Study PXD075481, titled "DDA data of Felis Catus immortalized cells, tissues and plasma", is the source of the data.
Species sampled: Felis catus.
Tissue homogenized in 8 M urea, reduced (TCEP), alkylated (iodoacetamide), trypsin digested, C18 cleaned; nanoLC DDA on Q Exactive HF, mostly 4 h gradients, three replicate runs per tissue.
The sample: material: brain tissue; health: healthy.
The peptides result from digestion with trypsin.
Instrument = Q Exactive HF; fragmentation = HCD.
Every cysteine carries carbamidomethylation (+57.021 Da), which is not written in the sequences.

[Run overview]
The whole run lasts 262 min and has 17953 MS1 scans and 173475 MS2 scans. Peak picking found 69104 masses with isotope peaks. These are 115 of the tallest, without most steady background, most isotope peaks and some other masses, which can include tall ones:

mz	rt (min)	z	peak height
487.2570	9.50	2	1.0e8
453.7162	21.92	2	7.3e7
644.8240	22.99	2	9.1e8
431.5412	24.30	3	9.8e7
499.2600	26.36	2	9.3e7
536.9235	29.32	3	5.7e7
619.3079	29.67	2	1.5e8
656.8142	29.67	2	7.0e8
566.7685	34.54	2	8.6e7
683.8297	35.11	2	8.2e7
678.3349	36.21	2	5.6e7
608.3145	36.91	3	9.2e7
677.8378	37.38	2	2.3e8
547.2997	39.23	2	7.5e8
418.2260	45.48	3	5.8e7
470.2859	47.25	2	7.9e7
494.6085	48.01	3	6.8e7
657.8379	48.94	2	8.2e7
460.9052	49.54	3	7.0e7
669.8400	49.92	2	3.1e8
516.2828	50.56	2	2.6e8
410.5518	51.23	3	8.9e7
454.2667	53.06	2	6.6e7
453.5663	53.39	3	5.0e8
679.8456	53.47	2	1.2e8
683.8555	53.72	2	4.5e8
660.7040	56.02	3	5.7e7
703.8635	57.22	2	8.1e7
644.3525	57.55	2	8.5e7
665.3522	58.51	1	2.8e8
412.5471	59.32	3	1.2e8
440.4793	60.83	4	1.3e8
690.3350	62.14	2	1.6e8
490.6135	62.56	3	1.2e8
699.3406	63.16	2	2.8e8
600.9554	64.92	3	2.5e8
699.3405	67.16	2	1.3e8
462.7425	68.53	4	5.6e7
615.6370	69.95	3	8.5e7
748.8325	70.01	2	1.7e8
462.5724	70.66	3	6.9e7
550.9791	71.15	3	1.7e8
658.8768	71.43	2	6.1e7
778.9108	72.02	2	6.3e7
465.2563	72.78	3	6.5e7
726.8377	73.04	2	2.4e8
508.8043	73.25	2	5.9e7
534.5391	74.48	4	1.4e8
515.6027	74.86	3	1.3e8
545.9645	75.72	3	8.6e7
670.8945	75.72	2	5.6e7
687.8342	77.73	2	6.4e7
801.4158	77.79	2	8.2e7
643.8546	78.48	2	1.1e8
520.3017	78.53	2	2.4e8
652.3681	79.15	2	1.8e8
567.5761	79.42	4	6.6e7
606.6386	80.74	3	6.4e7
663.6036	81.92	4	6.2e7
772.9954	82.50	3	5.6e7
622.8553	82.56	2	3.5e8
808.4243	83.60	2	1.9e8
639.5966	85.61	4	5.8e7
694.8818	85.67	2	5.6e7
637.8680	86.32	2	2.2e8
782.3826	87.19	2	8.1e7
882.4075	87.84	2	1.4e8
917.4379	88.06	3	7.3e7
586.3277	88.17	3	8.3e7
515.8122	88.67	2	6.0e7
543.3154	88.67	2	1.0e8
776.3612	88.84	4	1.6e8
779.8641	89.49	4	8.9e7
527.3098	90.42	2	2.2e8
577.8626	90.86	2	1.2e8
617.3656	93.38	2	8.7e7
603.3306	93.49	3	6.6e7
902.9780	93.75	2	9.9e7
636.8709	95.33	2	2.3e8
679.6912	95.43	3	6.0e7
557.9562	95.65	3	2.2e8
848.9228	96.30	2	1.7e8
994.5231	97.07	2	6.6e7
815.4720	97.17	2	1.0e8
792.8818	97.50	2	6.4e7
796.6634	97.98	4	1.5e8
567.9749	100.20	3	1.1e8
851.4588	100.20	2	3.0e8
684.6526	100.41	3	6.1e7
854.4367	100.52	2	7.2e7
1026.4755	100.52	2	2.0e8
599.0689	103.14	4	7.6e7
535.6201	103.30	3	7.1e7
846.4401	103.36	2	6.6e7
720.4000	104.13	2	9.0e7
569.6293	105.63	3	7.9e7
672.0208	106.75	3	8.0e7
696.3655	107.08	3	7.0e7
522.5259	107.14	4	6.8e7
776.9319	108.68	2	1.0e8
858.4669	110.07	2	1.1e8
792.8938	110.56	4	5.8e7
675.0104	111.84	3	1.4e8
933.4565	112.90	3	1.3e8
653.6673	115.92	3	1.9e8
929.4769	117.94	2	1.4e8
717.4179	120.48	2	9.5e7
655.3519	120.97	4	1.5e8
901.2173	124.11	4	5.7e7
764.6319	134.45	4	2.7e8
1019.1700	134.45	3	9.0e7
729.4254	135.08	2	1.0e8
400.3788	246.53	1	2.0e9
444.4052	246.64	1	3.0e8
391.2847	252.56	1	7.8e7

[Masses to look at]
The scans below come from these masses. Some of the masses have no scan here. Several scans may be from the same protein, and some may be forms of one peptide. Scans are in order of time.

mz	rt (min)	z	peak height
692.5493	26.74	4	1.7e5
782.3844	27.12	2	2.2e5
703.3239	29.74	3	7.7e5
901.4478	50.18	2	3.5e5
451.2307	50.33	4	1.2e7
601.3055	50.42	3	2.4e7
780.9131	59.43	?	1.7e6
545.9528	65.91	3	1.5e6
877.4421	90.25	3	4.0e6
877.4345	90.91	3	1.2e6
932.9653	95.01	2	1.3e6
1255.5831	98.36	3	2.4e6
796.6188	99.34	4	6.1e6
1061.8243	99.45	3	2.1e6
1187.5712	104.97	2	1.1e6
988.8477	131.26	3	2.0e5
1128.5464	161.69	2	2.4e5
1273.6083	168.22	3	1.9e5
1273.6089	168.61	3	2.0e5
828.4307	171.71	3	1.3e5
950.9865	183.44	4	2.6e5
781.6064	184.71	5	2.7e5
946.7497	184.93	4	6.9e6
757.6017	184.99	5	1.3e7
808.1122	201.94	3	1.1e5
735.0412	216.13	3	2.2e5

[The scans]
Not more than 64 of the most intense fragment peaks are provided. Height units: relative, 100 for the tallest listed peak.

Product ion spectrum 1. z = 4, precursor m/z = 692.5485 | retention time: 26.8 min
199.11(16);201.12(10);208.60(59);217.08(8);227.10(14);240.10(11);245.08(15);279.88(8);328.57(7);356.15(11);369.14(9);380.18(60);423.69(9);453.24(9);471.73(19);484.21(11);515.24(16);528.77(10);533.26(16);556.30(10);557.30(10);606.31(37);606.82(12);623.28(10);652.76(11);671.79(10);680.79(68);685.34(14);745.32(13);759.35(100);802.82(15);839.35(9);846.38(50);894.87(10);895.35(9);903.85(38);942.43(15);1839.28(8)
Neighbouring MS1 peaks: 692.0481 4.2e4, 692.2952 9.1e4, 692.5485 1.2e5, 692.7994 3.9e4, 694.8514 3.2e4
Sequence: YRVHEQESSEDEDSDLSPEEQEK with an M+2 precursor
Assignment confidence: 99%
Protein: Protein phosphatase 1 regulatory inhibitor subunit 2 (PPP1R2, A0ABI7Y4H5)
Peak identities:
* 199.11 = internal PE-CO
* 201.12 = internal LS
* 217.08 = internal ES
* 227.10 = internal PE
* 245.08 = internal ED
* 356.15 = internal PEE
* 380.18 = y6++
* 423.69 = y7++
* 471.73 = b7++
* 484.21 = internal PEEQ
* 515.24 = b8++
* 533.26 = y4
* 556.30 = b4
* 557.30 = b4 13C
* 623.28 = b10++
* 671.79 = b11-H2O++
* 680.79 = b11++
* 685.34 = b5
* 745.32 = b12++
* 759.35 = y6
* 802.82 = b13++
* 846.38 = y7
* 895.35 = b15-NH3++
* 903.85 = b15++
* 942.43 = b7

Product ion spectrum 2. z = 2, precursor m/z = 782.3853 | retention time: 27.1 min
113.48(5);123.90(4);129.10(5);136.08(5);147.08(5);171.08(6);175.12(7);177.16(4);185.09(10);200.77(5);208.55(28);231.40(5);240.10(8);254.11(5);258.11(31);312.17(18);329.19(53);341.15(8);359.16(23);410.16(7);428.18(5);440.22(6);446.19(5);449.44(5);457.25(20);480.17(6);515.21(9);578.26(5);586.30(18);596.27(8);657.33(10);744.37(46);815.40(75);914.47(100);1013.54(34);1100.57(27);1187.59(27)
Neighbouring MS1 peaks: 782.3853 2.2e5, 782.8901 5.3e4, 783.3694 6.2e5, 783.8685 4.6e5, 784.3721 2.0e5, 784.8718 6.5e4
Sequence: SSTTSSVVASAEQPGR
Assignment confidence: 99%
Protein: Protein phosphatase 1 regulatory inhibitor subunit 2 (PPP1R2, A0ABI7Y4H5)
Peak identities:
* 147.08 = a2
* 175.12 = y1
* 258.11 = b3-H2O
* 312.17 = y3-NH3
* 329.19 = y3
* 359.16 = b4-H2O
* 446.19 = b5-H2O
* 457.25 = y4
* 586.30 = y5
* 657.33 = y6
* 744.37 = y7
* 815.40 = y8
* 914.47 = y9
* 1013.54 = y10
* 1100.57 = y11
* 1187.59 = y12

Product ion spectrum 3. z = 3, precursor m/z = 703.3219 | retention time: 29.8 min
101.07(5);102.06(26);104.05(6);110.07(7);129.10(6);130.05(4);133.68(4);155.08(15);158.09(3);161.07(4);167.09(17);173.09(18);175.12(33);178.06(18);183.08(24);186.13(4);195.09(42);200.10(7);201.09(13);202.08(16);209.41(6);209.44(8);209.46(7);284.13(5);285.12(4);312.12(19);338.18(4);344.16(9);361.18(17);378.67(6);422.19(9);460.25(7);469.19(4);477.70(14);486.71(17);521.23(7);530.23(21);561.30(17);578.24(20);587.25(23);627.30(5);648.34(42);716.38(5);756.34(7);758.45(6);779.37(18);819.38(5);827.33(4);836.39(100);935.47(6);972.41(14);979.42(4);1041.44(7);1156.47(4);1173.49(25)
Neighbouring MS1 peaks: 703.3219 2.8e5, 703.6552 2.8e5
Sequence: GHFREESESNVGMSTVGER
Assignment confidence: 99%
Protein: Secretogranin-1 (CHGB, A0ABI7X7Z4)
Peak identities:
* 102.06 = E immonium
* 104.05 = M immonium
* 110.07 = H immonium
* 158.09 = y1-NH3
* 167.09 = a2
* 175.12 = y1
* 195.09 = b2
* 202.08 = internal SN
* 344.16 = y3-NH3
* 361.18 = y3
* 378.67 = b6++
* 422.19 = b7++
* 460.25 = y4
* 477.70 = b8-H2O++
* 486.71 = b8++
* 521.23 = b9-H2O++
* 530.23 = b9++
* 561.30 = y5
* 578.24 = b10-H2O++
* 587.25 = b10++
* 627.30 = b5
* 648.34 = y6
* 756.34 = b6
* 779.37 = y7
* 819.38 = y8-NH3
* 836.39 = y8
* 935.47 = y9
* 972.41 = b8
* 1041.44 = b9-H2O
* 1156.47 = b10-NH3
* 1173.49 = b10

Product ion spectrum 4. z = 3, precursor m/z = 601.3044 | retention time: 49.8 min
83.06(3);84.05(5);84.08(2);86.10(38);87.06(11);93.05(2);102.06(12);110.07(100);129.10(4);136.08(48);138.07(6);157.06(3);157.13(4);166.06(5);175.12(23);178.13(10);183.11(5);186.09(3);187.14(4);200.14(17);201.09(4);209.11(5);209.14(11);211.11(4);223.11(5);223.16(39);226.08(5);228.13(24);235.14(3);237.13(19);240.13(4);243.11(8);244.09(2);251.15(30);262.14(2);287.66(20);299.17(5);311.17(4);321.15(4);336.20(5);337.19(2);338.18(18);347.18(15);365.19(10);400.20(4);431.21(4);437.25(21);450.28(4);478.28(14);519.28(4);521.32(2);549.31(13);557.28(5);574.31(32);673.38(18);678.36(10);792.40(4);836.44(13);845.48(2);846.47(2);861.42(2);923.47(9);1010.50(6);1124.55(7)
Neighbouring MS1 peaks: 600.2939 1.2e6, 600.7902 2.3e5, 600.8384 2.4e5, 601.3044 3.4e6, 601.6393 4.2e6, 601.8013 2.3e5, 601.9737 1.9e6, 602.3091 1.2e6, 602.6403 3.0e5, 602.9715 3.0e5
Sequence: HLNLAENSSYVHVYR
Assignment confidence: 99%
Protein: Protein kinase C and casein kinase substrate in neurons protein 1 (PACSIN1, A0ABI8A013)
Peak identities:
* 84.05 = E-H2O immonium
* 86.10 = L/I immonium
* 87.06 = N immonium
* 102.06 = E immonium
* 110.07 = H immonium
* 136.08 = Y immonium
* 175.12 = y1
* 200.14 = internal LN-CO
* 201.09 = internal AE
* 209.14 = internal VH-CO
* 223.16 = a2
* 226.08 = internal EN-H2O
* 228.13 = internal LN
* 237.13 = internal VH
* 244.09 = internal EN
* 251.15 = b2
* 287.66 = y4++
* 299.17 = internal NLA
* 321.15 = y2-NH3
* 336.20 = internal VHV
* 337.19 = y5++
* 338.18 = y2
* 347.18 = b3-H2O
* 365.19 = b3
* 400.20 = internal YVH
* 431.21 = b8-H2O++
* 437.25 = y3
* 450.28 = a4
* 478.28 = b4
* 521.32 = a5
* 549.31 = b5
* 557.28 = y4-NH3
* 574.31 = y4
* 673.38 = y5
* 678.36 = b6
* 792.40 = b7
* 836.44 = y6
* 861.42 = b8-H2O
* 923.47 = y7
* 1010.50 = y8
* 1124.55 = y9

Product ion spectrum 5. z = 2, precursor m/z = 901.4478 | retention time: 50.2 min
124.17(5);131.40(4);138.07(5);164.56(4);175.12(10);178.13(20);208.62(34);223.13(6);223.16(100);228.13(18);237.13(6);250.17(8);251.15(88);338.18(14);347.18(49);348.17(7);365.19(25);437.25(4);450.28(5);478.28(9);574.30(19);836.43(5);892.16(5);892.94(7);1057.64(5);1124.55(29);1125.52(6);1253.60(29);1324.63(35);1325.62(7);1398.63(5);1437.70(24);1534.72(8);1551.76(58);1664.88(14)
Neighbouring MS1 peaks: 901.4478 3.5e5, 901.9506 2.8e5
Same neutral mass as scan 4, at another charge and at about the same time. Shared peaks include scan 4's b3, b4, y1, y2, y3, y4, y6 and y9.
Sequence: HLNLAENSSYVHVYR
Assignment confidence: 99%
Protein: Protein kinase C and casein kinase substrate in neurons protein 1 (PACSIN1, A0ABI8A013)
Peak identities:
* 175.12 = y1
* 223.16 = a2
* 228.13 = internal LN
* 251.15 = b2
* 338.18 = y2
* 347.18 = b3-H2O
* 348.17 = b3-NH3
* 365.19 = b3
* 437.25 = y3
* 450.28 = a4
* 478.28 = b4
* 574.30 = y4
* 836.43 = y6
* 892.94 = prec-NH3++
* 1124.55 = y9
* 1253.60 = y10
* 1324.63 = y11
* 1437.70 = y12
* 1534.72 = y13-NH3
* 1551.76 = y13

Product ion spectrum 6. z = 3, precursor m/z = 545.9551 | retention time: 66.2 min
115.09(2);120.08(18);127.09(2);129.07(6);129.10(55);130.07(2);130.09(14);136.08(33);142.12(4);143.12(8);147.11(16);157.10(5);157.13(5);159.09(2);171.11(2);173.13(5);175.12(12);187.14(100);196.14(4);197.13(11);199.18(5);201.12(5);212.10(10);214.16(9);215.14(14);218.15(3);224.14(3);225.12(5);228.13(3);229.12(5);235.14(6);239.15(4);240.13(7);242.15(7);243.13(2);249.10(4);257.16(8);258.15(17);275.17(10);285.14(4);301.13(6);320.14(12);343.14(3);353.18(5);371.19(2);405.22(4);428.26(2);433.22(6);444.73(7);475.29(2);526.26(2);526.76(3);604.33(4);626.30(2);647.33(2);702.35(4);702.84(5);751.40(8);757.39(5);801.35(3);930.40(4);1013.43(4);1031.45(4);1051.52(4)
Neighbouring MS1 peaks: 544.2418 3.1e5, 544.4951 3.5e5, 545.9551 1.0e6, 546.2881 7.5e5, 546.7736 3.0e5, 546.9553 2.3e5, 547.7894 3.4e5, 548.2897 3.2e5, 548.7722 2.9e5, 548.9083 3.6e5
Sequence: TLQLEYHFETVQK
Assignment confidence: 99%
Protein: C2 domain-containing protein (CPNE1, A0ABI7ZVQ2)
Peak identities:
* 120.08 = F immonium
* 129.10 = y1-H2O
* 130.09 = y1-NH3
* 136.08 = Y immonium
* 147.11 = y1
* 173.13 = internal TV-CO
* 187.14 = a2
* 197.13 = b2-H2O
* 201.12 = internal TV
* 214.16 = internal LQ-CO
* 215.14 = b2
* 225.12 = internal LE-H2O
* 228.13 = internal VQ
* 242.15 = internal LQ
* 243.13 = internal LE
* 257.16 = y2-H2O
* 258.15 = y2-NH3
* 275.17 = y2
* 285.14 = internal HF
* 301.13 = internal YH
* 353.18 = internal QLE-H2O
* 371.19 = internal QLE
* 444.73 = y7++
* 475.29 = y4
* 526.26 = y8++
* 604.33 = y5
* 647.33 = y10++
* 702.35 = y11-H2O++
* 702.84 = y11-NH3++
* 751.40 = y6
* 1051.52 = y8

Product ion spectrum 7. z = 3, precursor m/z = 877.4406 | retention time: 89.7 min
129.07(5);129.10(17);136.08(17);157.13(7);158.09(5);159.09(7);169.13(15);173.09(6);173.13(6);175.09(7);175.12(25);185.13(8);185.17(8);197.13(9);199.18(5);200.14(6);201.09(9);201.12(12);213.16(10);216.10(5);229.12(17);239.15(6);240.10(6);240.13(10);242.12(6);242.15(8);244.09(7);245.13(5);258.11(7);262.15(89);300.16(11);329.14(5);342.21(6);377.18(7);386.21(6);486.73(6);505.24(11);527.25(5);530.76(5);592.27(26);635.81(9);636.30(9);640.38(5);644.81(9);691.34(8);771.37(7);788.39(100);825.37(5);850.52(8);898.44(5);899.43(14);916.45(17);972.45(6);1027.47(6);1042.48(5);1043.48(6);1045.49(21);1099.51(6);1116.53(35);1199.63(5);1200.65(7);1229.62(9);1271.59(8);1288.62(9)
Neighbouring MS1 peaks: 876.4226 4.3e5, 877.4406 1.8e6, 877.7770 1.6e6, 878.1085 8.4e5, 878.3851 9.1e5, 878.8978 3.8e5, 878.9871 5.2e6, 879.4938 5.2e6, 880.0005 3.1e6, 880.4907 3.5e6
Sequence: QKEVNENFAIDLIAEQPVSGADSR
Assignment confidence: 99%
Protein: NADH dehydrogenase [ubiquinone] iron-sulfur protein 6, mitochondrial (NDUFS6, A0ABI7VNU6)
Peak identities:
* 129.07 = internal GA
* 157.13 = internal AI-CO
* 158.09 = y1-NH3
* 169.13 = internal PV-CO
* 173.09 = internal AE-CO
* 175.12 = y1
* 185.13 = internal AI
* 197.13 = internal PV
* 201.09 = internal AE
* 201.12 = internal EV-CO
* 216.10 = y4-NH3++
* 229.12 = internal EV
* 239.15 = b2-H2O
* 240.10 = internal EQ-H2O
* 240.13 = b2-NH3
* 244.09 = internal NE
* 245.13 = y2-NH3
* 258.11 = internal EQ
* 262.15 = y2
* 300.16 = internal AID
* 329.14 = internal AEQ
* 342.21 = internal IDL
* 377.18 = y3
* 386.21 = b3
* 486.73 = b8-NH3++
* 505.24 = y5
* 527.25 = internal PVSGAD
* 530.76 = b9++
* 592.27 = y6
* 635.81 = b11-H2O++
* 636.30 = b11-NH3++
* 644.81 = b11++
* 691.34 = y7
* 771.37 = y8-NH3
* 788.39 = y8
* 825.37 = b7-NH3
* 898.44 = y9-H2O
* 899.43 = y9-NH3
* 916.45 = y9
* 972.45 = b8-NH3
* 1043.48 = b9-NH3
* 1045.49 = y10
* 1099.51 = y11-NH3
* 1116.53 = y11
* 1229.62 = y12
* 1271.59 = b11-NH3
* 1288.62 = b11

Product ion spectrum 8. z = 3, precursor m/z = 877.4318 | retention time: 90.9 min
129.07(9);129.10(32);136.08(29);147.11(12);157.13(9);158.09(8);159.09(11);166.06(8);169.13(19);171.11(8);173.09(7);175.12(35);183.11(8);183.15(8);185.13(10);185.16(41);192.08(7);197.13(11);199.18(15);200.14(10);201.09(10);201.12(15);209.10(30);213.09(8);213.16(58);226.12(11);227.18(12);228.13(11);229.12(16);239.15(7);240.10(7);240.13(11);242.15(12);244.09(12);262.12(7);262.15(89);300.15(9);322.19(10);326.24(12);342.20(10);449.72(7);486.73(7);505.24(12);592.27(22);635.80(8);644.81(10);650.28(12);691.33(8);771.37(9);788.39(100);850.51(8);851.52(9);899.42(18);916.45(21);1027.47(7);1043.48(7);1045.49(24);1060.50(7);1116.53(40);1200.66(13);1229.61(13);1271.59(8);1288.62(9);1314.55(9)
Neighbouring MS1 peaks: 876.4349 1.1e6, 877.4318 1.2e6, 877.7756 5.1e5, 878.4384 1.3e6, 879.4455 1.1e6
Same precursor as scan 7. The peaks in common include scan 7's y5, y6, y7, y8, y9, y10, y11 and y12.
Sequence: QKEVNENFAIDLIAEQPVSGADSR
Assignment confidence: 99%
Protein: NADH dehydrogenase [ubiquinone] iron-sulfur protein 6, mitochondrial (NDUFS6, A0ABI7VNU6)
Peak identities:
* 129.07 = internal GA
* 157.13 = internal AI-CO
* 158.09 = y1-NH3
* 169.13 = internal PV-CO
* 173.09 = internal AE-CO
* 175.12 = y1
* 185.13 = internal AI
* 197.13 = internal PV
* 199.18 = internal LI-CO
* 201.09 = internal AE
* 201.12 = internal EV-CO
* 226.12 = internal QP
* 227.18 = internal LI
* 229.12 = internal EV
* 239.15 = b2-H2O
* 240.13 = b2-NH3
* 244.09 = internal NE
* 262.12 = internal NF
* 262.15 = y2
* 300.15 = internal AID
* 342.20 = internal IDL
* 449.72 = y9-H2O++
* 486.73 = b8-NH3++
* 505.24 = y5
* 592.27 = y6
* 635.80 = b11-H2O++
* 644.81 = b11++
* 691.33 = y7
* 771.37 = y8-NH3
* 788.39 = y8
* 899.42 = y9-NH3
* 916.45 = y9
* 1027.47 = y10-H2O
* 1043.48 = b9-NH3
* 1045.49 = y10
* 1060.50 = b9
* 1116.53 = y11
* 1229.61 = y12
* 1271.59 = b11-NH3
* 1288.62 = b11

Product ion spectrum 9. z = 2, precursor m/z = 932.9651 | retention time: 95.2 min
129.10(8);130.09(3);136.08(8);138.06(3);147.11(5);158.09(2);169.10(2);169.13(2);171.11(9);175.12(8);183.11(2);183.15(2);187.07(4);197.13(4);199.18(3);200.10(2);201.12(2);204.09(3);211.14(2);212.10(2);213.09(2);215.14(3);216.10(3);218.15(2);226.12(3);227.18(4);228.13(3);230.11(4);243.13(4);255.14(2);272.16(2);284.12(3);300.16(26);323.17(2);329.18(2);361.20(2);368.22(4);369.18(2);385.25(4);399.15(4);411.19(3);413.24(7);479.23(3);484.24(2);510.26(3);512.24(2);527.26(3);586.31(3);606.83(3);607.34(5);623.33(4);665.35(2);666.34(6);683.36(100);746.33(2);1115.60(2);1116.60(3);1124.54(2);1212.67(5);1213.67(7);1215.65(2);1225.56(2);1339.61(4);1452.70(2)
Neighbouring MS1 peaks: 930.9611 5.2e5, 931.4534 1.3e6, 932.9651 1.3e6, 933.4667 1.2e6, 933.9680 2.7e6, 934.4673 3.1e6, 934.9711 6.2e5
Sequence: LGELLNTYYDPPQWR
Assignment confidence: 99%
Protein: Secretogranin-1 (CHGB, A0ABI7X7Z4)
Peak identities:
* 136.08 = Y immonium
* 158.09 = y1-NH3
* 171.11 = b2
* 175.12 = y1
* 187.07 = internal GE
* 199.18 = internal LL-CO
* 213.09 = internal DP
* 215.14 = internal EL-CO
* 216.10 = internal NT
* 226.12 = internal PQ
* 227.18 = internal LL
* 228.13 = internal LN
* 243.13 = internal EL
* 272.16 = a3
* 300.16 = b3
* 323.17 = internal PPQ
* 329.18 = internal LNT
* 361.20 = y2
* 385.25 = a4
* 413.24 = b4
* 586.31 = y4
* 623.33 = b6-NH3
* 666.34 = y5-NH3
* 683.36 = y5
* 1124.54 = y8
* 1225.56 = y9
* 1339.61 = y10
* 1452.70 = y11

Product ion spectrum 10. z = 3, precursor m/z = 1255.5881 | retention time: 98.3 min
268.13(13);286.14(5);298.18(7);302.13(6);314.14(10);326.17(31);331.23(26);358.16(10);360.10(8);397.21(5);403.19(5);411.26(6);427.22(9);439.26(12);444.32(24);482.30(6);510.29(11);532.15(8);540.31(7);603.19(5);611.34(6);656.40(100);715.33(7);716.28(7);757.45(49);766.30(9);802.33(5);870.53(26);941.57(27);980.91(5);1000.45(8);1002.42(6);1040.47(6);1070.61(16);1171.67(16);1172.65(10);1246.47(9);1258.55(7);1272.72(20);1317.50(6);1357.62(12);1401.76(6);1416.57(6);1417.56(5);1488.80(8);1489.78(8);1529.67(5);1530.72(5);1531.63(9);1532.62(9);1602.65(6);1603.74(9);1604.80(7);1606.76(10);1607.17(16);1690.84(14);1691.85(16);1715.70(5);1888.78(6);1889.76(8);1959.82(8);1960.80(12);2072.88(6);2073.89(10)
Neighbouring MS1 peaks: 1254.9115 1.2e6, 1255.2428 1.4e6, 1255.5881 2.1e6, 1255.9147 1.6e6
Sequence: IDEPSTPYHSMVGDDEDALSDSETTEALTPDILAK with an M+2 precursor
Assignment confidence: 99%
Protein: Protein phosphatase 1 regulatory inhibitor subunit 2 (PPP1R2, A0ABI7Y4H5)
Peak identities:
* 268.13 = internal PST-H2O
* 286.14 = internal PST
* 302.13 = internal TEA
* 314.14 = internal EPS
* 326.17 = internal PDI
* 331.23 = y3
* 358.16 = b3
* 360.10 = internal DDE
* 403.19 = internal LSDS
* 427.22 = internal LTPD
* 439.26 = internal PDIL
* 444.32 = y4
* 510.29 = internal PDILA
* 656.40 = y6
* 715.33 = internal PYHSMV
* 757.45 = y7
* 870.53 = y8
* 941.57 = y9
* 1040.47 = b9
* 1070.61 = y10
* 1171.67 = y11
* 1258.55 = b11
* 1272.72 = y12
* 1357.62 = b12
* 1401.76 = y13
* 1488.80 = y14
* 1529.67 = b14
* 1690.84 = y16
* 1691.85 = y16 13C
* 1888.78 = b17
* 1959.82 = b18
* 2072.88 = b19
* 2073.89 = b19 13C

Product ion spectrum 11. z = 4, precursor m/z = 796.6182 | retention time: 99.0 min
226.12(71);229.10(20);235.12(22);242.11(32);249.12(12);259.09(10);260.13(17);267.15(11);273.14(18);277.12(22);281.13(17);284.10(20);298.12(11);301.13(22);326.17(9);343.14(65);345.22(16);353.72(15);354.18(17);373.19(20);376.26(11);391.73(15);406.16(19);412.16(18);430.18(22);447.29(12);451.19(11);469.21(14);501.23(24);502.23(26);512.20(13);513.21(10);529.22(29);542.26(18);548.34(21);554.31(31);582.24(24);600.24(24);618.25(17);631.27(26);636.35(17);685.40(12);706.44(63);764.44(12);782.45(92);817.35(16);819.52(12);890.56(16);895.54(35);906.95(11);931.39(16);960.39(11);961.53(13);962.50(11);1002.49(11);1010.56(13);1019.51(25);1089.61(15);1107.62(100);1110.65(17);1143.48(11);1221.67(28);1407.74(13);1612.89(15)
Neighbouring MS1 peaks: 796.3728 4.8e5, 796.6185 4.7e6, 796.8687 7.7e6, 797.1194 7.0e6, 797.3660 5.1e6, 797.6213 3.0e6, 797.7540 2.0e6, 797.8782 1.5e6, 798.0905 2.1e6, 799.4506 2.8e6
Sequence: STSGPGMPMNWPQFEEWNPDLPHTATKK
Assignment confidence: 99%
Protein: Protein kinase C and casein kinase substrate in neurons protein 1 (PACSIN1, A0ABI8A013)
Peak identities:
* 242.11 = internal SGP
* 326.17 = internal PDL
* 343.14 = internal PMN
* 373.19 = internal PQF
* 376.26 = y3
* 391.73 = y7++
* 406.16 = internal FEE
* 412.16 = internal EWN-H2O
* 430.18 = internal EWN
* 447.29 = y4
* 469.21 = b6-H2O
* 502.23 = internal PQFE
* 513.21 = internal WNPD
* 529.22 = internal PMNW
* 548.34 = y5
* 554.31 = y10++
* 600.24 = b7-H2O
* 631.27 = internal PQFEE
* 636.35 = internal PHTATK
* 685.40 = y6
* 764.44 = y7-H2O
* 782.45 = y7
* 817.35 = internal PQFEEW
* 895.54 = y8
* 906.95 = y15++
* 960.39 = b10
* 1010.56 = y9
* 1019.51 = y17++
* 1089.61 = y10-H2O
* 1107.62 = y10
* 1221.67 = y11
* 1407.74 = y12

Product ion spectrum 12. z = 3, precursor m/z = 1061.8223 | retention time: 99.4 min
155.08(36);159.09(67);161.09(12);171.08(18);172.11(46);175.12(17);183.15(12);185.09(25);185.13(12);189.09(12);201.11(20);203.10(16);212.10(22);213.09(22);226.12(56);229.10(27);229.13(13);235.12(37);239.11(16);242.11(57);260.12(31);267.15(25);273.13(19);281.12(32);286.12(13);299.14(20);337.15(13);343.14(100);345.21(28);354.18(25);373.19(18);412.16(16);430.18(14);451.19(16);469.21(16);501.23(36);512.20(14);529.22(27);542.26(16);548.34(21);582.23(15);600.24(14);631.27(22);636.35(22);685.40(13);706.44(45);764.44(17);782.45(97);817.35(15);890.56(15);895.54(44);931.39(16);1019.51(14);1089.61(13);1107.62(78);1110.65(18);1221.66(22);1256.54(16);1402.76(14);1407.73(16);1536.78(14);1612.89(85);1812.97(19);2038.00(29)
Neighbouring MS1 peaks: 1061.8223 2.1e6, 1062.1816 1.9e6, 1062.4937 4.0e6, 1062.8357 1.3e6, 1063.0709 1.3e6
Same neutral mass as scan 11, at another charge and at about the same time. The peaks in common include that scan's y5, y6, y7, y8, y10, y11, y12 and y17++.
Sequence: STSGPGMPMNWPQFEEWNPDLPHTATKK
Assignment confidence: 90%
Protein: Protein kinase C and casein kinase substrate in neurons protein 1 (PACSIN1, A0ABI8A013)
Peak identities:
* 159.09 = W immonium
* 161.09 = a2
* 171.08 = b2-H2O
* 189.09 = b2
* 212.10 = internal GPG
* 242.11 = internal SGP
* 286.12 = internal PGM
* 299.14 = internal SGPG
* 343.14 = internal PMN
* 412.16 = internal EWN-H2O
* 430.18 = internal EWN
* 469.21 = b6-H2O
* 529.22 = internal PMNW
* 548.34 = y5
* 600.24 = b7-H2O
* 636.35 = internal PHTATK
* 685.40 = y6
* 764.44 = y7-H2O
* 782.45 = y7
* 895.54 = y8
* 1019.51 = y17++
* 1089.61 = y10-H2O
* 1107.62 = y10
* 1221.66 = y11
* 1407.73 = y12
* 1536.78 = y13
* 2038.00 = y17

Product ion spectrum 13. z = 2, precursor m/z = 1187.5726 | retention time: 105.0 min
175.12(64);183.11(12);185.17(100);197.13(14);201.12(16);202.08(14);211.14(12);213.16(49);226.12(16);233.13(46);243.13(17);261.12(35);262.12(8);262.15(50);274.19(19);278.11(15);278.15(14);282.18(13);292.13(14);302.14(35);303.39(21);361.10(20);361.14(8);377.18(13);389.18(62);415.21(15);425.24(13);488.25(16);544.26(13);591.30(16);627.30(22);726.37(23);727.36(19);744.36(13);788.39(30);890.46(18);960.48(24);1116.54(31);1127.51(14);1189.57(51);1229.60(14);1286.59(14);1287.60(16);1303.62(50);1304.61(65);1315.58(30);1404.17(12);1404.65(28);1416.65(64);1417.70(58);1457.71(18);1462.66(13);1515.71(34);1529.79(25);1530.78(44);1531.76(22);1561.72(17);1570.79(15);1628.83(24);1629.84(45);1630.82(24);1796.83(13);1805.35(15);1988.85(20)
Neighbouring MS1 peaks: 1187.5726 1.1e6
Compared with scan 8, this peptide measures about 256.14 Da lighter. Shared peaks include that scan's y1, y2, y8, y11 and y12.
Sequence: EVNENFAIDLIAEQPVSGADSR
Assignment confidence: 80%
Not ruled out: MSHGSVFPQRQPRM(+15.99)QELSSR [5%]
More than one sequence is compatible with the scan.
Protein: NADH dehydrogenase [ubiquinone] iron-sulfur protein 6, mitochondrial (NDUFS6, A0ABI7VNU6), if the peptide is right
Peak identities (top candidate):
* 175.12 = y1
* 201.12 = a2
* 262.15 = y2
* 377.18 = y3
* 788.39 = y8
* 1116.54 = y11
* 1229.60 = y12
* 1457.71 = y14
* 1570.79 = y15

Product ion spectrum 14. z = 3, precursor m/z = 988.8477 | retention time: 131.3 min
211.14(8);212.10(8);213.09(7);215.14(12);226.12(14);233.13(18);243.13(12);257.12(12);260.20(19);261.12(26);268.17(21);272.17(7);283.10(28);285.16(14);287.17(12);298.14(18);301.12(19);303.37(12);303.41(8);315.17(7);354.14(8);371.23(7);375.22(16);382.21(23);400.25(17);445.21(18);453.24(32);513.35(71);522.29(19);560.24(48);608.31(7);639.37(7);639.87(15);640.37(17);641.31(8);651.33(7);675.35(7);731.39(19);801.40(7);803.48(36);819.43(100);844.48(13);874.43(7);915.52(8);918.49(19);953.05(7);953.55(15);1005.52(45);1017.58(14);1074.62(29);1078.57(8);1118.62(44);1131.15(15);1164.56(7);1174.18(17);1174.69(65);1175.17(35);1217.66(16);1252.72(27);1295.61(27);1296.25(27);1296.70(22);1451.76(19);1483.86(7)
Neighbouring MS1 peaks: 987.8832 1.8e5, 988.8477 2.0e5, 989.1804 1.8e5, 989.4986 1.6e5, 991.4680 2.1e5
Sequence: LKEMAEEYLGMPVANAVISVPAEFDLK
Assignment confidence: 90%
Protein: Heat shock 70 kDa protein 13 (HSPA13, A0ABI7WFI6)
Peak identities:
* 257.12 = internal ANA
* 260.20 = y2
* 268.17 = internal PVA
* 285.16 = internal VAN
* 298.14 = internal PAE
* 371.23 = b3
* 375.22 = y3
* 382.21 = internal PVAN
* 445.21 = internal PAEF
* 453.24 = internal PVANA
* 522.29 = y4
* 560.24 = internal PAEFD
* 651.33 = y5
* 801.40 = y7-H2O
* 819.43 = y7
* 874.43 = b16++
* 918.49 = y8
* 1005.52 = y9
* 1118.62 = y10
* 1164.56 = b10
* 1217.66 = y11
* 1295.61 = b11

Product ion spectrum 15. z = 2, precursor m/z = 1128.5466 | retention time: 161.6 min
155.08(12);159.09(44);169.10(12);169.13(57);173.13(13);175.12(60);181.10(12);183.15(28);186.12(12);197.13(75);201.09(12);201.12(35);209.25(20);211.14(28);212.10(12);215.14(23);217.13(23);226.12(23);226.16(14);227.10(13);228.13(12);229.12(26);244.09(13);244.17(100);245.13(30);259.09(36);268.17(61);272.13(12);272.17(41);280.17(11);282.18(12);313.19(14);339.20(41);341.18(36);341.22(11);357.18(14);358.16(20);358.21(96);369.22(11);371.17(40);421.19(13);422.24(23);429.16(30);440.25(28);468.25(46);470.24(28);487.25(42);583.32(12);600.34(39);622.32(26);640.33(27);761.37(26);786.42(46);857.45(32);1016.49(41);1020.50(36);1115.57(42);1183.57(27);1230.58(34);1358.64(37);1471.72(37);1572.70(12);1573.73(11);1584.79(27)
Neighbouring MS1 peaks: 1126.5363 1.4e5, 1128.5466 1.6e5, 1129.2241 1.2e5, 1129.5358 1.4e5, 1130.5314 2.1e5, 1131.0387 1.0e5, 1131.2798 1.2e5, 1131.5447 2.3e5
Sequence: SDPLCVLLQDVGGGNWAELGR
Assignment confidence: 90%
Protein: C2 domain-containing protein (CPNE1, A0ABI7ZVQ2)
Peak identities:
* 159.09 = W immonium
* 175.12 = y1
* 272.13 = a3
* 1016.49 = y10
* 1115.57 = y11
* 1230.58 = y12
* 1358.64 = y13
* 1471.72 = y14
* 1584.79 = y15

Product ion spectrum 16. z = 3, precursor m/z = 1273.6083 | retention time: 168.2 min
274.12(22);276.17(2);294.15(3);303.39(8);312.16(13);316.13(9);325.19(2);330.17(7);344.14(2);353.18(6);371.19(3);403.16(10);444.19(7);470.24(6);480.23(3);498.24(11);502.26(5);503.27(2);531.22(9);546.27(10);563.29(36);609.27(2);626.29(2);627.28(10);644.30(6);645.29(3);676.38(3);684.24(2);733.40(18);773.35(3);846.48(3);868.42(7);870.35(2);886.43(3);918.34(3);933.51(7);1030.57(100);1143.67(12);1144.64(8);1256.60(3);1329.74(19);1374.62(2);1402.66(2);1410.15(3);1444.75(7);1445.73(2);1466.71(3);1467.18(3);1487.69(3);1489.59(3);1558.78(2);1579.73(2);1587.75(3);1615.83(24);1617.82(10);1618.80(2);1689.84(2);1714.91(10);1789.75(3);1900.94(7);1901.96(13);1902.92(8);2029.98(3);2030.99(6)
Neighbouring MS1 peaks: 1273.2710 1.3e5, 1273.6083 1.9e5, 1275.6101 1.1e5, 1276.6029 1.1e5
Sequence: EISWEQILAYGDMN(+0.98)HEWVGNDWLPSLGLPQYR with an M+1 precursor
Assignment confidence: 90%
Protein: PTPRF interacting protein alpha 3 (PPFIA3, A0ABI7YA56)
Peak identities:
* 274.12 = internal SW
* 312.16 = b3-H2O
* 316.13 = internal WE
* 330.17 = b3
* 353.18 = internal EQI-H2O
* 371.19 = internal EQI
* 403.16 = internal SWE
* 444.19 = internal WEQ
* 498.24 = b4-H2O
* 531.22 = internal SWEQ
* 546.27 = y4-NH3
* 563.29 = y4
* 627.28 = b5-H2O
* 645.29 = b5
* 676.38 = y5
* 733.40 = y6
* 773.35 = b6
* 846.48 = y7
* 868.42 = b7-H2O
* 886.43 = b7
* 933.51 = y8
* 1030.57 = y9
* 1143.67 = y10
* 1329.74 = y11
* 1374.62 = y23++
* 1410.15 = y24++
* 1444.75 = y12
* 1466.71 = y25++
* 1558.78 = y13
* 1615.83 = y14
* 1714.91 = y15
* 1900.94 = y16
* 2029.98 = y17
* 2030.99 = y17 13C

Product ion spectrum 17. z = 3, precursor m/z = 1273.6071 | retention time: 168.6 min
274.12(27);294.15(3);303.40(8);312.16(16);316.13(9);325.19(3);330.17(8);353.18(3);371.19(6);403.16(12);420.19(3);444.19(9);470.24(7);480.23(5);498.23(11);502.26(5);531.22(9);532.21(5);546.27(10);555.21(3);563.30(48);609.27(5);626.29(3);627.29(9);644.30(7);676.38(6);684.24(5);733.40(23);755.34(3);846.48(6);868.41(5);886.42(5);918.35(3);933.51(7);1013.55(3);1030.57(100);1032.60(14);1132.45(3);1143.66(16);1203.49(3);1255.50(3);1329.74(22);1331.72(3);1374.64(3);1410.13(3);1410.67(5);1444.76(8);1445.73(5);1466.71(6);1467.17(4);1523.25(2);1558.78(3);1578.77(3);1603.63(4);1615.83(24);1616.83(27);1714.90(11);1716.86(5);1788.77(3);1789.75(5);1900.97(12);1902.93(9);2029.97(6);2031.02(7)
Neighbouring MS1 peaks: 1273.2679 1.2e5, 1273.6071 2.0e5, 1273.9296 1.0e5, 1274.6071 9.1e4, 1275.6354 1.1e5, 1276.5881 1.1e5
Sequence: EISWEQILAYGDMN(+0.98)HEWVGNDWLPSLGLPQYR with an M+1 precursor
Assignment confidence: 90%
Protein: PTPRF interacting protein alpha 3 (PPFIA3, A0ABI7YA56)
Peak identities:
* 274.12 = internal SW
* 312.16 = b3-H2O
* 316.13 = internal WE
* 330.17 = b3
* 353.18 = internal EQI-H2O
* 371.19 = internal EQI
* 403.16 = internal SWE
* 444.19 = internal WEQ
* 498.23 = b4-H2O
* 531.22 = internal SWEQ
* 546.27 = y4-NH3
* 563.30 = y4
* 627.29 = b5-H2O
* 676.38 = y5
* 733.40 = y6
* 755.34 = b6-H2O
* 846.48 = y7
* 868.41 = b7-H2O
* 886.42 = b7
* 933.51 = y8
* 1013.55 = y9-NH3
* 1030.57 = y9
* 1143.66 = y10
* 1329.74 = y11
* 1374.64 = y23++
* 1410.13 = y24++
* 1444.76 = y12
* 1466.71 = y25++
* 1523.25 = y26++
* 1558.78 = y13
* 1578.77 = y27-NH3++
* 1615.83 = y14
* 1616.83 = y14 13C
* 1714.90 = y15
* 1788.77 = b15
* 1900.97 = y16

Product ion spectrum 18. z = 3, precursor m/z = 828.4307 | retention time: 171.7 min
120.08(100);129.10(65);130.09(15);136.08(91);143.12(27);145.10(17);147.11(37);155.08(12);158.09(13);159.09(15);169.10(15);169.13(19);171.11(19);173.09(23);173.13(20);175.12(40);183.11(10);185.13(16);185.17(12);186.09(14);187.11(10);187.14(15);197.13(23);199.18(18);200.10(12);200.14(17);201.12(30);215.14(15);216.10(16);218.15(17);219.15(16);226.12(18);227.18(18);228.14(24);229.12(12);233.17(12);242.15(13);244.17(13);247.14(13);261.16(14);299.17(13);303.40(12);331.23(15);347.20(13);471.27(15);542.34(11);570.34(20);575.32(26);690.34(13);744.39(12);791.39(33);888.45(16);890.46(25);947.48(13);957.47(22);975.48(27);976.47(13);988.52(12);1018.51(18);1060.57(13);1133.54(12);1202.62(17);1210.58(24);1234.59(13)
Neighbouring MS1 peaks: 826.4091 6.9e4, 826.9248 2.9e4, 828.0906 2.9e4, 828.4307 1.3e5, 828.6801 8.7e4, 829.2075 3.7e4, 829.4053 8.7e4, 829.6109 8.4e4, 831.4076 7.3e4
Sequence: TASQYFVLLLLTDGAVTDVEATR
Assignment confidence: 90%
Protein: C2 domain-containing protein (CPNE1, A0ABI7ZVQ2)
Peak identities:
* 120.08 = F immonium
* 136.08 = Y immonium
* 145.10 = a2
* 155.08 = b2-H2O
* 158.09 = y1-NH3
* 173.09 = b2
* 175.12 = y1
* 228.14 = internal GAV
* 347.20 = y3
* 575.32 = y5
* 690.34 = y6
* 791.39 = y7
* 890.46 = y8
* 1018.51 = y10
* 1133.54 = y11
* 1234.59 = y12

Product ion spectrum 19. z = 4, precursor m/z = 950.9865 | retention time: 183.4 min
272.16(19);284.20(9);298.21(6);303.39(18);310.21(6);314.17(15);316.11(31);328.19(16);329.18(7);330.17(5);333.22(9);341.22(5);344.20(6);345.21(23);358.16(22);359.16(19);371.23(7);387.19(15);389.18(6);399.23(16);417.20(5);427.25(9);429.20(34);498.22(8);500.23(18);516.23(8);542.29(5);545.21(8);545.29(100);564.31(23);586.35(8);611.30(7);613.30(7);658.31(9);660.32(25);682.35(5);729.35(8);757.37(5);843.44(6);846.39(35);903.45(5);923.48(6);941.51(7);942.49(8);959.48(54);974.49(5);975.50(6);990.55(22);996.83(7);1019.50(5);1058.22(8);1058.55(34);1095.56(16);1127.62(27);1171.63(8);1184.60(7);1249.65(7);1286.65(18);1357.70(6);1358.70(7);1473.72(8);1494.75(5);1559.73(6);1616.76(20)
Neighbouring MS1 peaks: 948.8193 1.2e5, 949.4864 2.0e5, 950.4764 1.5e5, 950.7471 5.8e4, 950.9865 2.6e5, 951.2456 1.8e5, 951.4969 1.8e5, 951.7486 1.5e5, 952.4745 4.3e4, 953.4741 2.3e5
Sequence: SLADELALVDVLEDKLKGEMM(+15.99)DLQ(+0.98)HGSLFLQTPK
Assignment confidence: 30%
Not ruled out: SLADELALVDVLEDKLKGEM(+15.99)MDLQ(+0.98)HGSLFLQTPK [30%]; SLADELALVDVLEDKLKGEM(+15.99)MDLQHGSLFLQTPK with an M+1 precursor [20%]
Protein: L-lactate dehydrogenase (LDHB, A0ABI7YQD8), if the peptide is right
Peak identities (top candidate):
* 272.16 = b3
* 284.20 = internal ALV
* 298.21 = internal LAL
* 314.17 = internal ELA
* 316.11 = internal ADE
* 328.19 = y3-NH3
* 345.21 = y3
* 358.16 = internal DEL
* 387.19 = b4
* 399.23 = internal ALVD
* 427.25 = internal ELAL
* 429.20 = internal LADE
* 498.22 = b5-H2O
* 516.23 = b5
* 564.31 = y10++
* 586.35 = y5
* 611.30 = b6-H2O
* 682.35 = b7-H2O
* 990.55 = y9
* 996.83 = y26+++
* 1058.22 = y28+++
* 1095.56 = y19++
* 1127.62 = y10
* 1494.75 = y26++

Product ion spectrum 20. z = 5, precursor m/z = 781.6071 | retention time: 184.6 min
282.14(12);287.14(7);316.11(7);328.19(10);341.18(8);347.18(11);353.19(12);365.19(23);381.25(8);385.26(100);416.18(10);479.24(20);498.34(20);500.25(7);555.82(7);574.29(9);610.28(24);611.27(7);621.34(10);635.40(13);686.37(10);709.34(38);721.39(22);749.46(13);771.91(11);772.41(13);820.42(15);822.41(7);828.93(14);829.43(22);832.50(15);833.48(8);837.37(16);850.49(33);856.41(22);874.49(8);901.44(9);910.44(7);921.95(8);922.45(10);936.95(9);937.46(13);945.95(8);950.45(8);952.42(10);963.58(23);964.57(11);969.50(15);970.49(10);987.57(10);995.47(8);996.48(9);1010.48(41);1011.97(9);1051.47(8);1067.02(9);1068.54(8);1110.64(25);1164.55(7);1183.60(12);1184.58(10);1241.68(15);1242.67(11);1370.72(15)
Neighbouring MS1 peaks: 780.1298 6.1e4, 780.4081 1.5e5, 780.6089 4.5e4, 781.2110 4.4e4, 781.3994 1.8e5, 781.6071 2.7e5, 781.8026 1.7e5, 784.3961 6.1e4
Sequence: NLHNMVFIVDPAHETTAELINTAEMFLTNHIPLR with an M+2 precursor
Assignment confidence: 95%
Protein: UDP-glucose glycoprotein glucosyltransferase 1 (UGGT1, A0ABI7YAP5)
Peak identities:
* 287.14 = internal NTA
* 328.19 = internal IVD
* 347.18 = b3-H2O
* 365.19 = b3
* 385.26 = y3
* 416.18 = internal NTAE
* 479.24 = b4
* 498.34 = y4
* 555.82 = y9++
* 610.28 = b5
* 621.34 = y10++
* 635.40 = y5
* 709.34 = b6
* 721.39 = y12++
* 771.91 = y13++
* 772.41 = y13++ 13C
* 820.42 = y14-NH3++
* 828.93 = y14++
* 829.43 = y14++ 13C
* 833.48 = y7-NH3
* 850.49 = y7
* 856.41 = b7
* 901.44 = b16-H2O++
* 910.44 = b16++
* 936.95 = b17-H2O++
* 937.46 = b17-NH3++
* 945.95 = b17++
* 963.58 = y8
* 969.50 = b8
* 1010.48 = b18++
* 1067.02 = b19++
* 1110.64 = y9
* 1183.60 = b10
* 1241.68 = y10
* 1370.72 = y11

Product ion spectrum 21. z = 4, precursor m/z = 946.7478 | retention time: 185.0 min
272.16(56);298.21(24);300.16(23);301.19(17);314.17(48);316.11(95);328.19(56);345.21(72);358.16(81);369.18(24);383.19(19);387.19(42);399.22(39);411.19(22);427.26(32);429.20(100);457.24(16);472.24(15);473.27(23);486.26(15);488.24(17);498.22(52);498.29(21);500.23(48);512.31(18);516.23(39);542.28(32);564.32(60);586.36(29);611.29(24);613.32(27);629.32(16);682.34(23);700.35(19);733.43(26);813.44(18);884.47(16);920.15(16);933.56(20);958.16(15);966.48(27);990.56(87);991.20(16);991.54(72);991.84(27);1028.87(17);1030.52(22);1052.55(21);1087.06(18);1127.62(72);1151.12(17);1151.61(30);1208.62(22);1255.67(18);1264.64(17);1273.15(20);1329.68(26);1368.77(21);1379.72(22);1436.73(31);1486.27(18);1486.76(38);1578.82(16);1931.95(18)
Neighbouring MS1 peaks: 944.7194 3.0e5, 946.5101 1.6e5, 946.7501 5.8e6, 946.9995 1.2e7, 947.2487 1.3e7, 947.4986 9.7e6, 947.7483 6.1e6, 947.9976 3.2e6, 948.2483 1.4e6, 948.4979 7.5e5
Sequence: SLADELALVDVLEDKLKGEMMDLQHGSLFLQTPK
Assignment confidence: 99%
Protein: L-lactate dehydrogenase (LDHB, A0ABI7YQD8)
Peak identities:
* 272.16 = b3
* 298.21 = internal LAL
* 300.16 = internal LAD
* 314.17 = internal ELA
* 316.11 = internal ADE
* 328.19 = y3-NH3
* 345.21 = y3
* 358.16 = internal DEL
* 369.18 = b4-H2O
* 387.19 = b4
* 427.26 = internal ELAL
* 429.20 = internal LADE
* 473.27 = y4
* 486.26 = internal LEDK
* 488.24 = a5
* 498.22 = b5-H2O
* 516.23 = b5
* 564.32 = y10++
* 586.36 = y5
* 611.29 = b6-H2O
* 629.32 = b6
* 682.34 = b7-H2O
* 700.35 = b7
* 733.43 = y6
* 813.44 = b8
* 958.16 = y25+++
* 966.48 = y17++
* 990.56 = y9
* 991.20 = y26+++
* 1028.87 = y27+++
* 1030.52 = y18++
* 1052.55 = y28+++
* 1087.06 = y19++
* 1127.62 = y10
* 1151.12 = y20++
* 1208.62 = b22++
* 1255.67 = y11
* 1264.64 = y22-NH3++
* 1273.15 = y22++
* 1329.68 = y23++
* 1368.77 = y12
* 1436.73 = y25++
* 1486.27 = y26++
* 1486.76 = y26++ 13C
* 1931.95 = y17

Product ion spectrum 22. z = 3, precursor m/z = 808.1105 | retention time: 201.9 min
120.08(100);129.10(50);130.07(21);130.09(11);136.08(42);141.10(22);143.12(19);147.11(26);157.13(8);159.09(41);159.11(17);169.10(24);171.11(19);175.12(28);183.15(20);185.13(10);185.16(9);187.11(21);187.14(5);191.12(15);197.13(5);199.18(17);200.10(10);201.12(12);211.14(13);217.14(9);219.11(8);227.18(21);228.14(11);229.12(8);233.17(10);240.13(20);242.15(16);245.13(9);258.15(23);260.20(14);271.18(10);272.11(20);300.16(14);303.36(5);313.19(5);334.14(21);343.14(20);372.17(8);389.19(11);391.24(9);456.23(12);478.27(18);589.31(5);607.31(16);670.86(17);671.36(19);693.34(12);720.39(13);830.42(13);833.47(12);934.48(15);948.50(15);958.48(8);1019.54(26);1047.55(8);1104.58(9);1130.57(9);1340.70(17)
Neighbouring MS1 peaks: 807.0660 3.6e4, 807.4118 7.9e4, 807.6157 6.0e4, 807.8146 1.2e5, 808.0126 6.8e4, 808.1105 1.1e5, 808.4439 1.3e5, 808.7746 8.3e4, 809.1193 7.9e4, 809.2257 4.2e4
Sequence: LKGYTNWAIGLSVADLIESMLK
Assignment confidence: 99%
Protein: L-lactate dehydrogenase (LDHB, A0ABI7YQD8)
Peak identities:
* 129.10 = y1-H2O
* 130.09 = y1-NH3
* 136.08 = Y immonium
* 141.10 = b3-H2O++
* 147.11 = y1
* 159.09 = W immonium
* 240.13 = internal GLS-H2O
* 242.15 = internal AIG
* 258.15 = internal GLS
* 260.20 = y2
* 300.16 = internal ADL
* 372.17 = internal NWA
* 391.24 = y3
* 478.27 = y4
* 589.31 = y5-H2O
* 607.31 = y5
* 720.39 = y6
* 833.47 = y7
* 934.48 = b8
* 948.50 = y8
* 1019.54 = y9
* 1047.55 = b9
* 1104.58 = b10

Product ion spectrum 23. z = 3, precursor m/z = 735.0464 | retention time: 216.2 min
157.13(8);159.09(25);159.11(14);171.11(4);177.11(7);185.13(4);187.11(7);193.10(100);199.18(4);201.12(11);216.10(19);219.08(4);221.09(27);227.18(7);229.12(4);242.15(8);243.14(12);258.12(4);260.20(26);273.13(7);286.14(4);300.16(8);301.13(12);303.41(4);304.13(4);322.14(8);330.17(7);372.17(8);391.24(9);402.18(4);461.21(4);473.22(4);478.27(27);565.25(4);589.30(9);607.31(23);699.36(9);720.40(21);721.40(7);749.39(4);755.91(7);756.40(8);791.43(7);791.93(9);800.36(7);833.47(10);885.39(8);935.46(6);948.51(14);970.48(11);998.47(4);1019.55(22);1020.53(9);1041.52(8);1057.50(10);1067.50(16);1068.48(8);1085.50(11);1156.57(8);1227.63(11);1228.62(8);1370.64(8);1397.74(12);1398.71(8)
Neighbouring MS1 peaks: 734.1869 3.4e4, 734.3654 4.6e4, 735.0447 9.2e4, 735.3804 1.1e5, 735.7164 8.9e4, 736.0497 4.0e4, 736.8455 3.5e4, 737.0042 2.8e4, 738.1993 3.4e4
Sequence: unknown

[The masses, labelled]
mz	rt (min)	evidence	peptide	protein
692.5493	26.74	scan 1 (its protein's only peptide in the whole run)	YRVHEQESSEDEDSDLSPEEQEK with an M+2 precursor	PPP1R2 (rests on one peptide)
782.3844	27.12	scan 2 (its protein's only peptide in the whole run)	SSTTSSVVASAEQPGR	PPP1R2 (rests on one peptide)
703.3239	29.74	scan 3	GHFREESESNVGMSTVGER	CHGB
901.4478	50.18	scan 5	HLNLAENSSYVHVYR	PACSIN1
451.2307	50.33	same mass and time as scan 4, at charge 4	HLNLAENSSYVHVYR	PACSIN1
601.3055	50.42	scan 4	HLNLAENSSYVHVYR	PACSIN1
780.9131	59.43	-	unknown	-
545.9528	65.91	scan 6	TLQLEYHFETVQK	CPNE1
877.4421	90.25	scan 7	QKEVNENFAIDLIAEQPVSGADSR	NDUFS6
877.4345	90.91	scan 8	QKEVNENFAIDLIAEQPVSGADSR	NDUFS6
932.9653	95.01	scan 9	LGELLNTYYDPPQWR	CHGB
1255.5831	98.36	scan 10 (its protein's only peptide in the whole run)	IDEPSTPYHSMVGDDEDALSDSETTEALTPDILAK with an M+2 precursor	PPP1R2 (rests on one peptide)
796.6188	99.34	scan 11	STSGPGMPMNWPQFEEWNPDLPHTATKK	PACSIN1
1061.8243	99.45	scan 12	STSGPGMPMNWPQFEEWNPDLPHTATKK	PACSIN1
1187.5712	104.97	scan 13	EVNENFAIDLIAEQPVSGADSR (uncertain)	NDUFS6, if the peptide is right
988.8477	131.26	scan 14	LKEMAEEYLGMPVANAVISVPAEFDLK	HSPA13
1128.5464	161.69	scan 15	SDPLCVLLQDVGGGNWAELGR	CPNE1
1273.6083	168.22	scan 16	EISWEQILAYGDMN(+0.98)HEWVGNDWLPSLGLPQYR with an M+1 precursor	PPFIA3
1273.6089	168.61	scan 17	EISWEQILAYGDMN(+0.98)HEWVGNDWLPSLGLPQYR with an M+1 precursor	PPFIA3
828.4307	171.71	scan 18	TASQYFVLLLLTDGAVTDVEATR	CPNE1
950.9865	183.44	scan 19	SLADELALVDVLEDKLKGEMM(+15.99)DLQ(+0.98)HGSLFLQTPK (only a guess)	LDHB, if the peptide is right
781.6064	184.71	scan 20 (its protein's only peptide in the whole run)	NLHNMVFIVDPAHETTAELINTAEMFLTNHIPLR with an M+2 precursor	UGGT1 (rests on one peptide)
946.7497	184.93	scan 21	SLADELALVDVLEDKLKGEMMDLQHGSLFLQTPK	LDHB
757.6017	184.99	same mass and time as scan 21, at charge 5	SLADELALVDVLEDKLKGEMMDLQHGSLFLQTPK	LDHB
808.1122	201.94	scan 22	LKGYTNWAIGLSVADLIESMLK	LDHB
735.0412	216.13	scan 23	unknown	-

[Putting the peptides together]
- Scans 1, 2 and 10: 3 peptides of Protein phosphatase 1 regulatory inhibitor subunit 2 (PPP1R2, A0ABI7Y4H5). These scans cover residues 19-34, 68-102 and 114-136 of its 263 residues.
- Scans 3 and 9: 2 peptides of Secretogranin-1 (CHGB, A0ABI7X7Z4). These scans cover residues 302-320 and 512-526 of its 671 residues.
- Scans 4, 5, 11 and 12: 2 peptides of Protein kinase C and casein kinase substrate in neurons protein 1 (PACSIN1, A0ABI8A013). These scans cover residues 255-269 and 289-316 of its 444 residues.
- Scans 6, 15 and 18: 3 peptides of C2 domain-containing protein (CPNE1, A0ABI7ZVQ2). These scans cover residues 107-127, 142-154 and 491-513 of its 618 residues.
- Scans 21 and 22: 2 peptides of L-lactate dehydrogenase (LDHB, A0ABI7YQD8). These scans cover residues 61-94 and 262-283 of its 351 residues. Scan 19 may belong here too.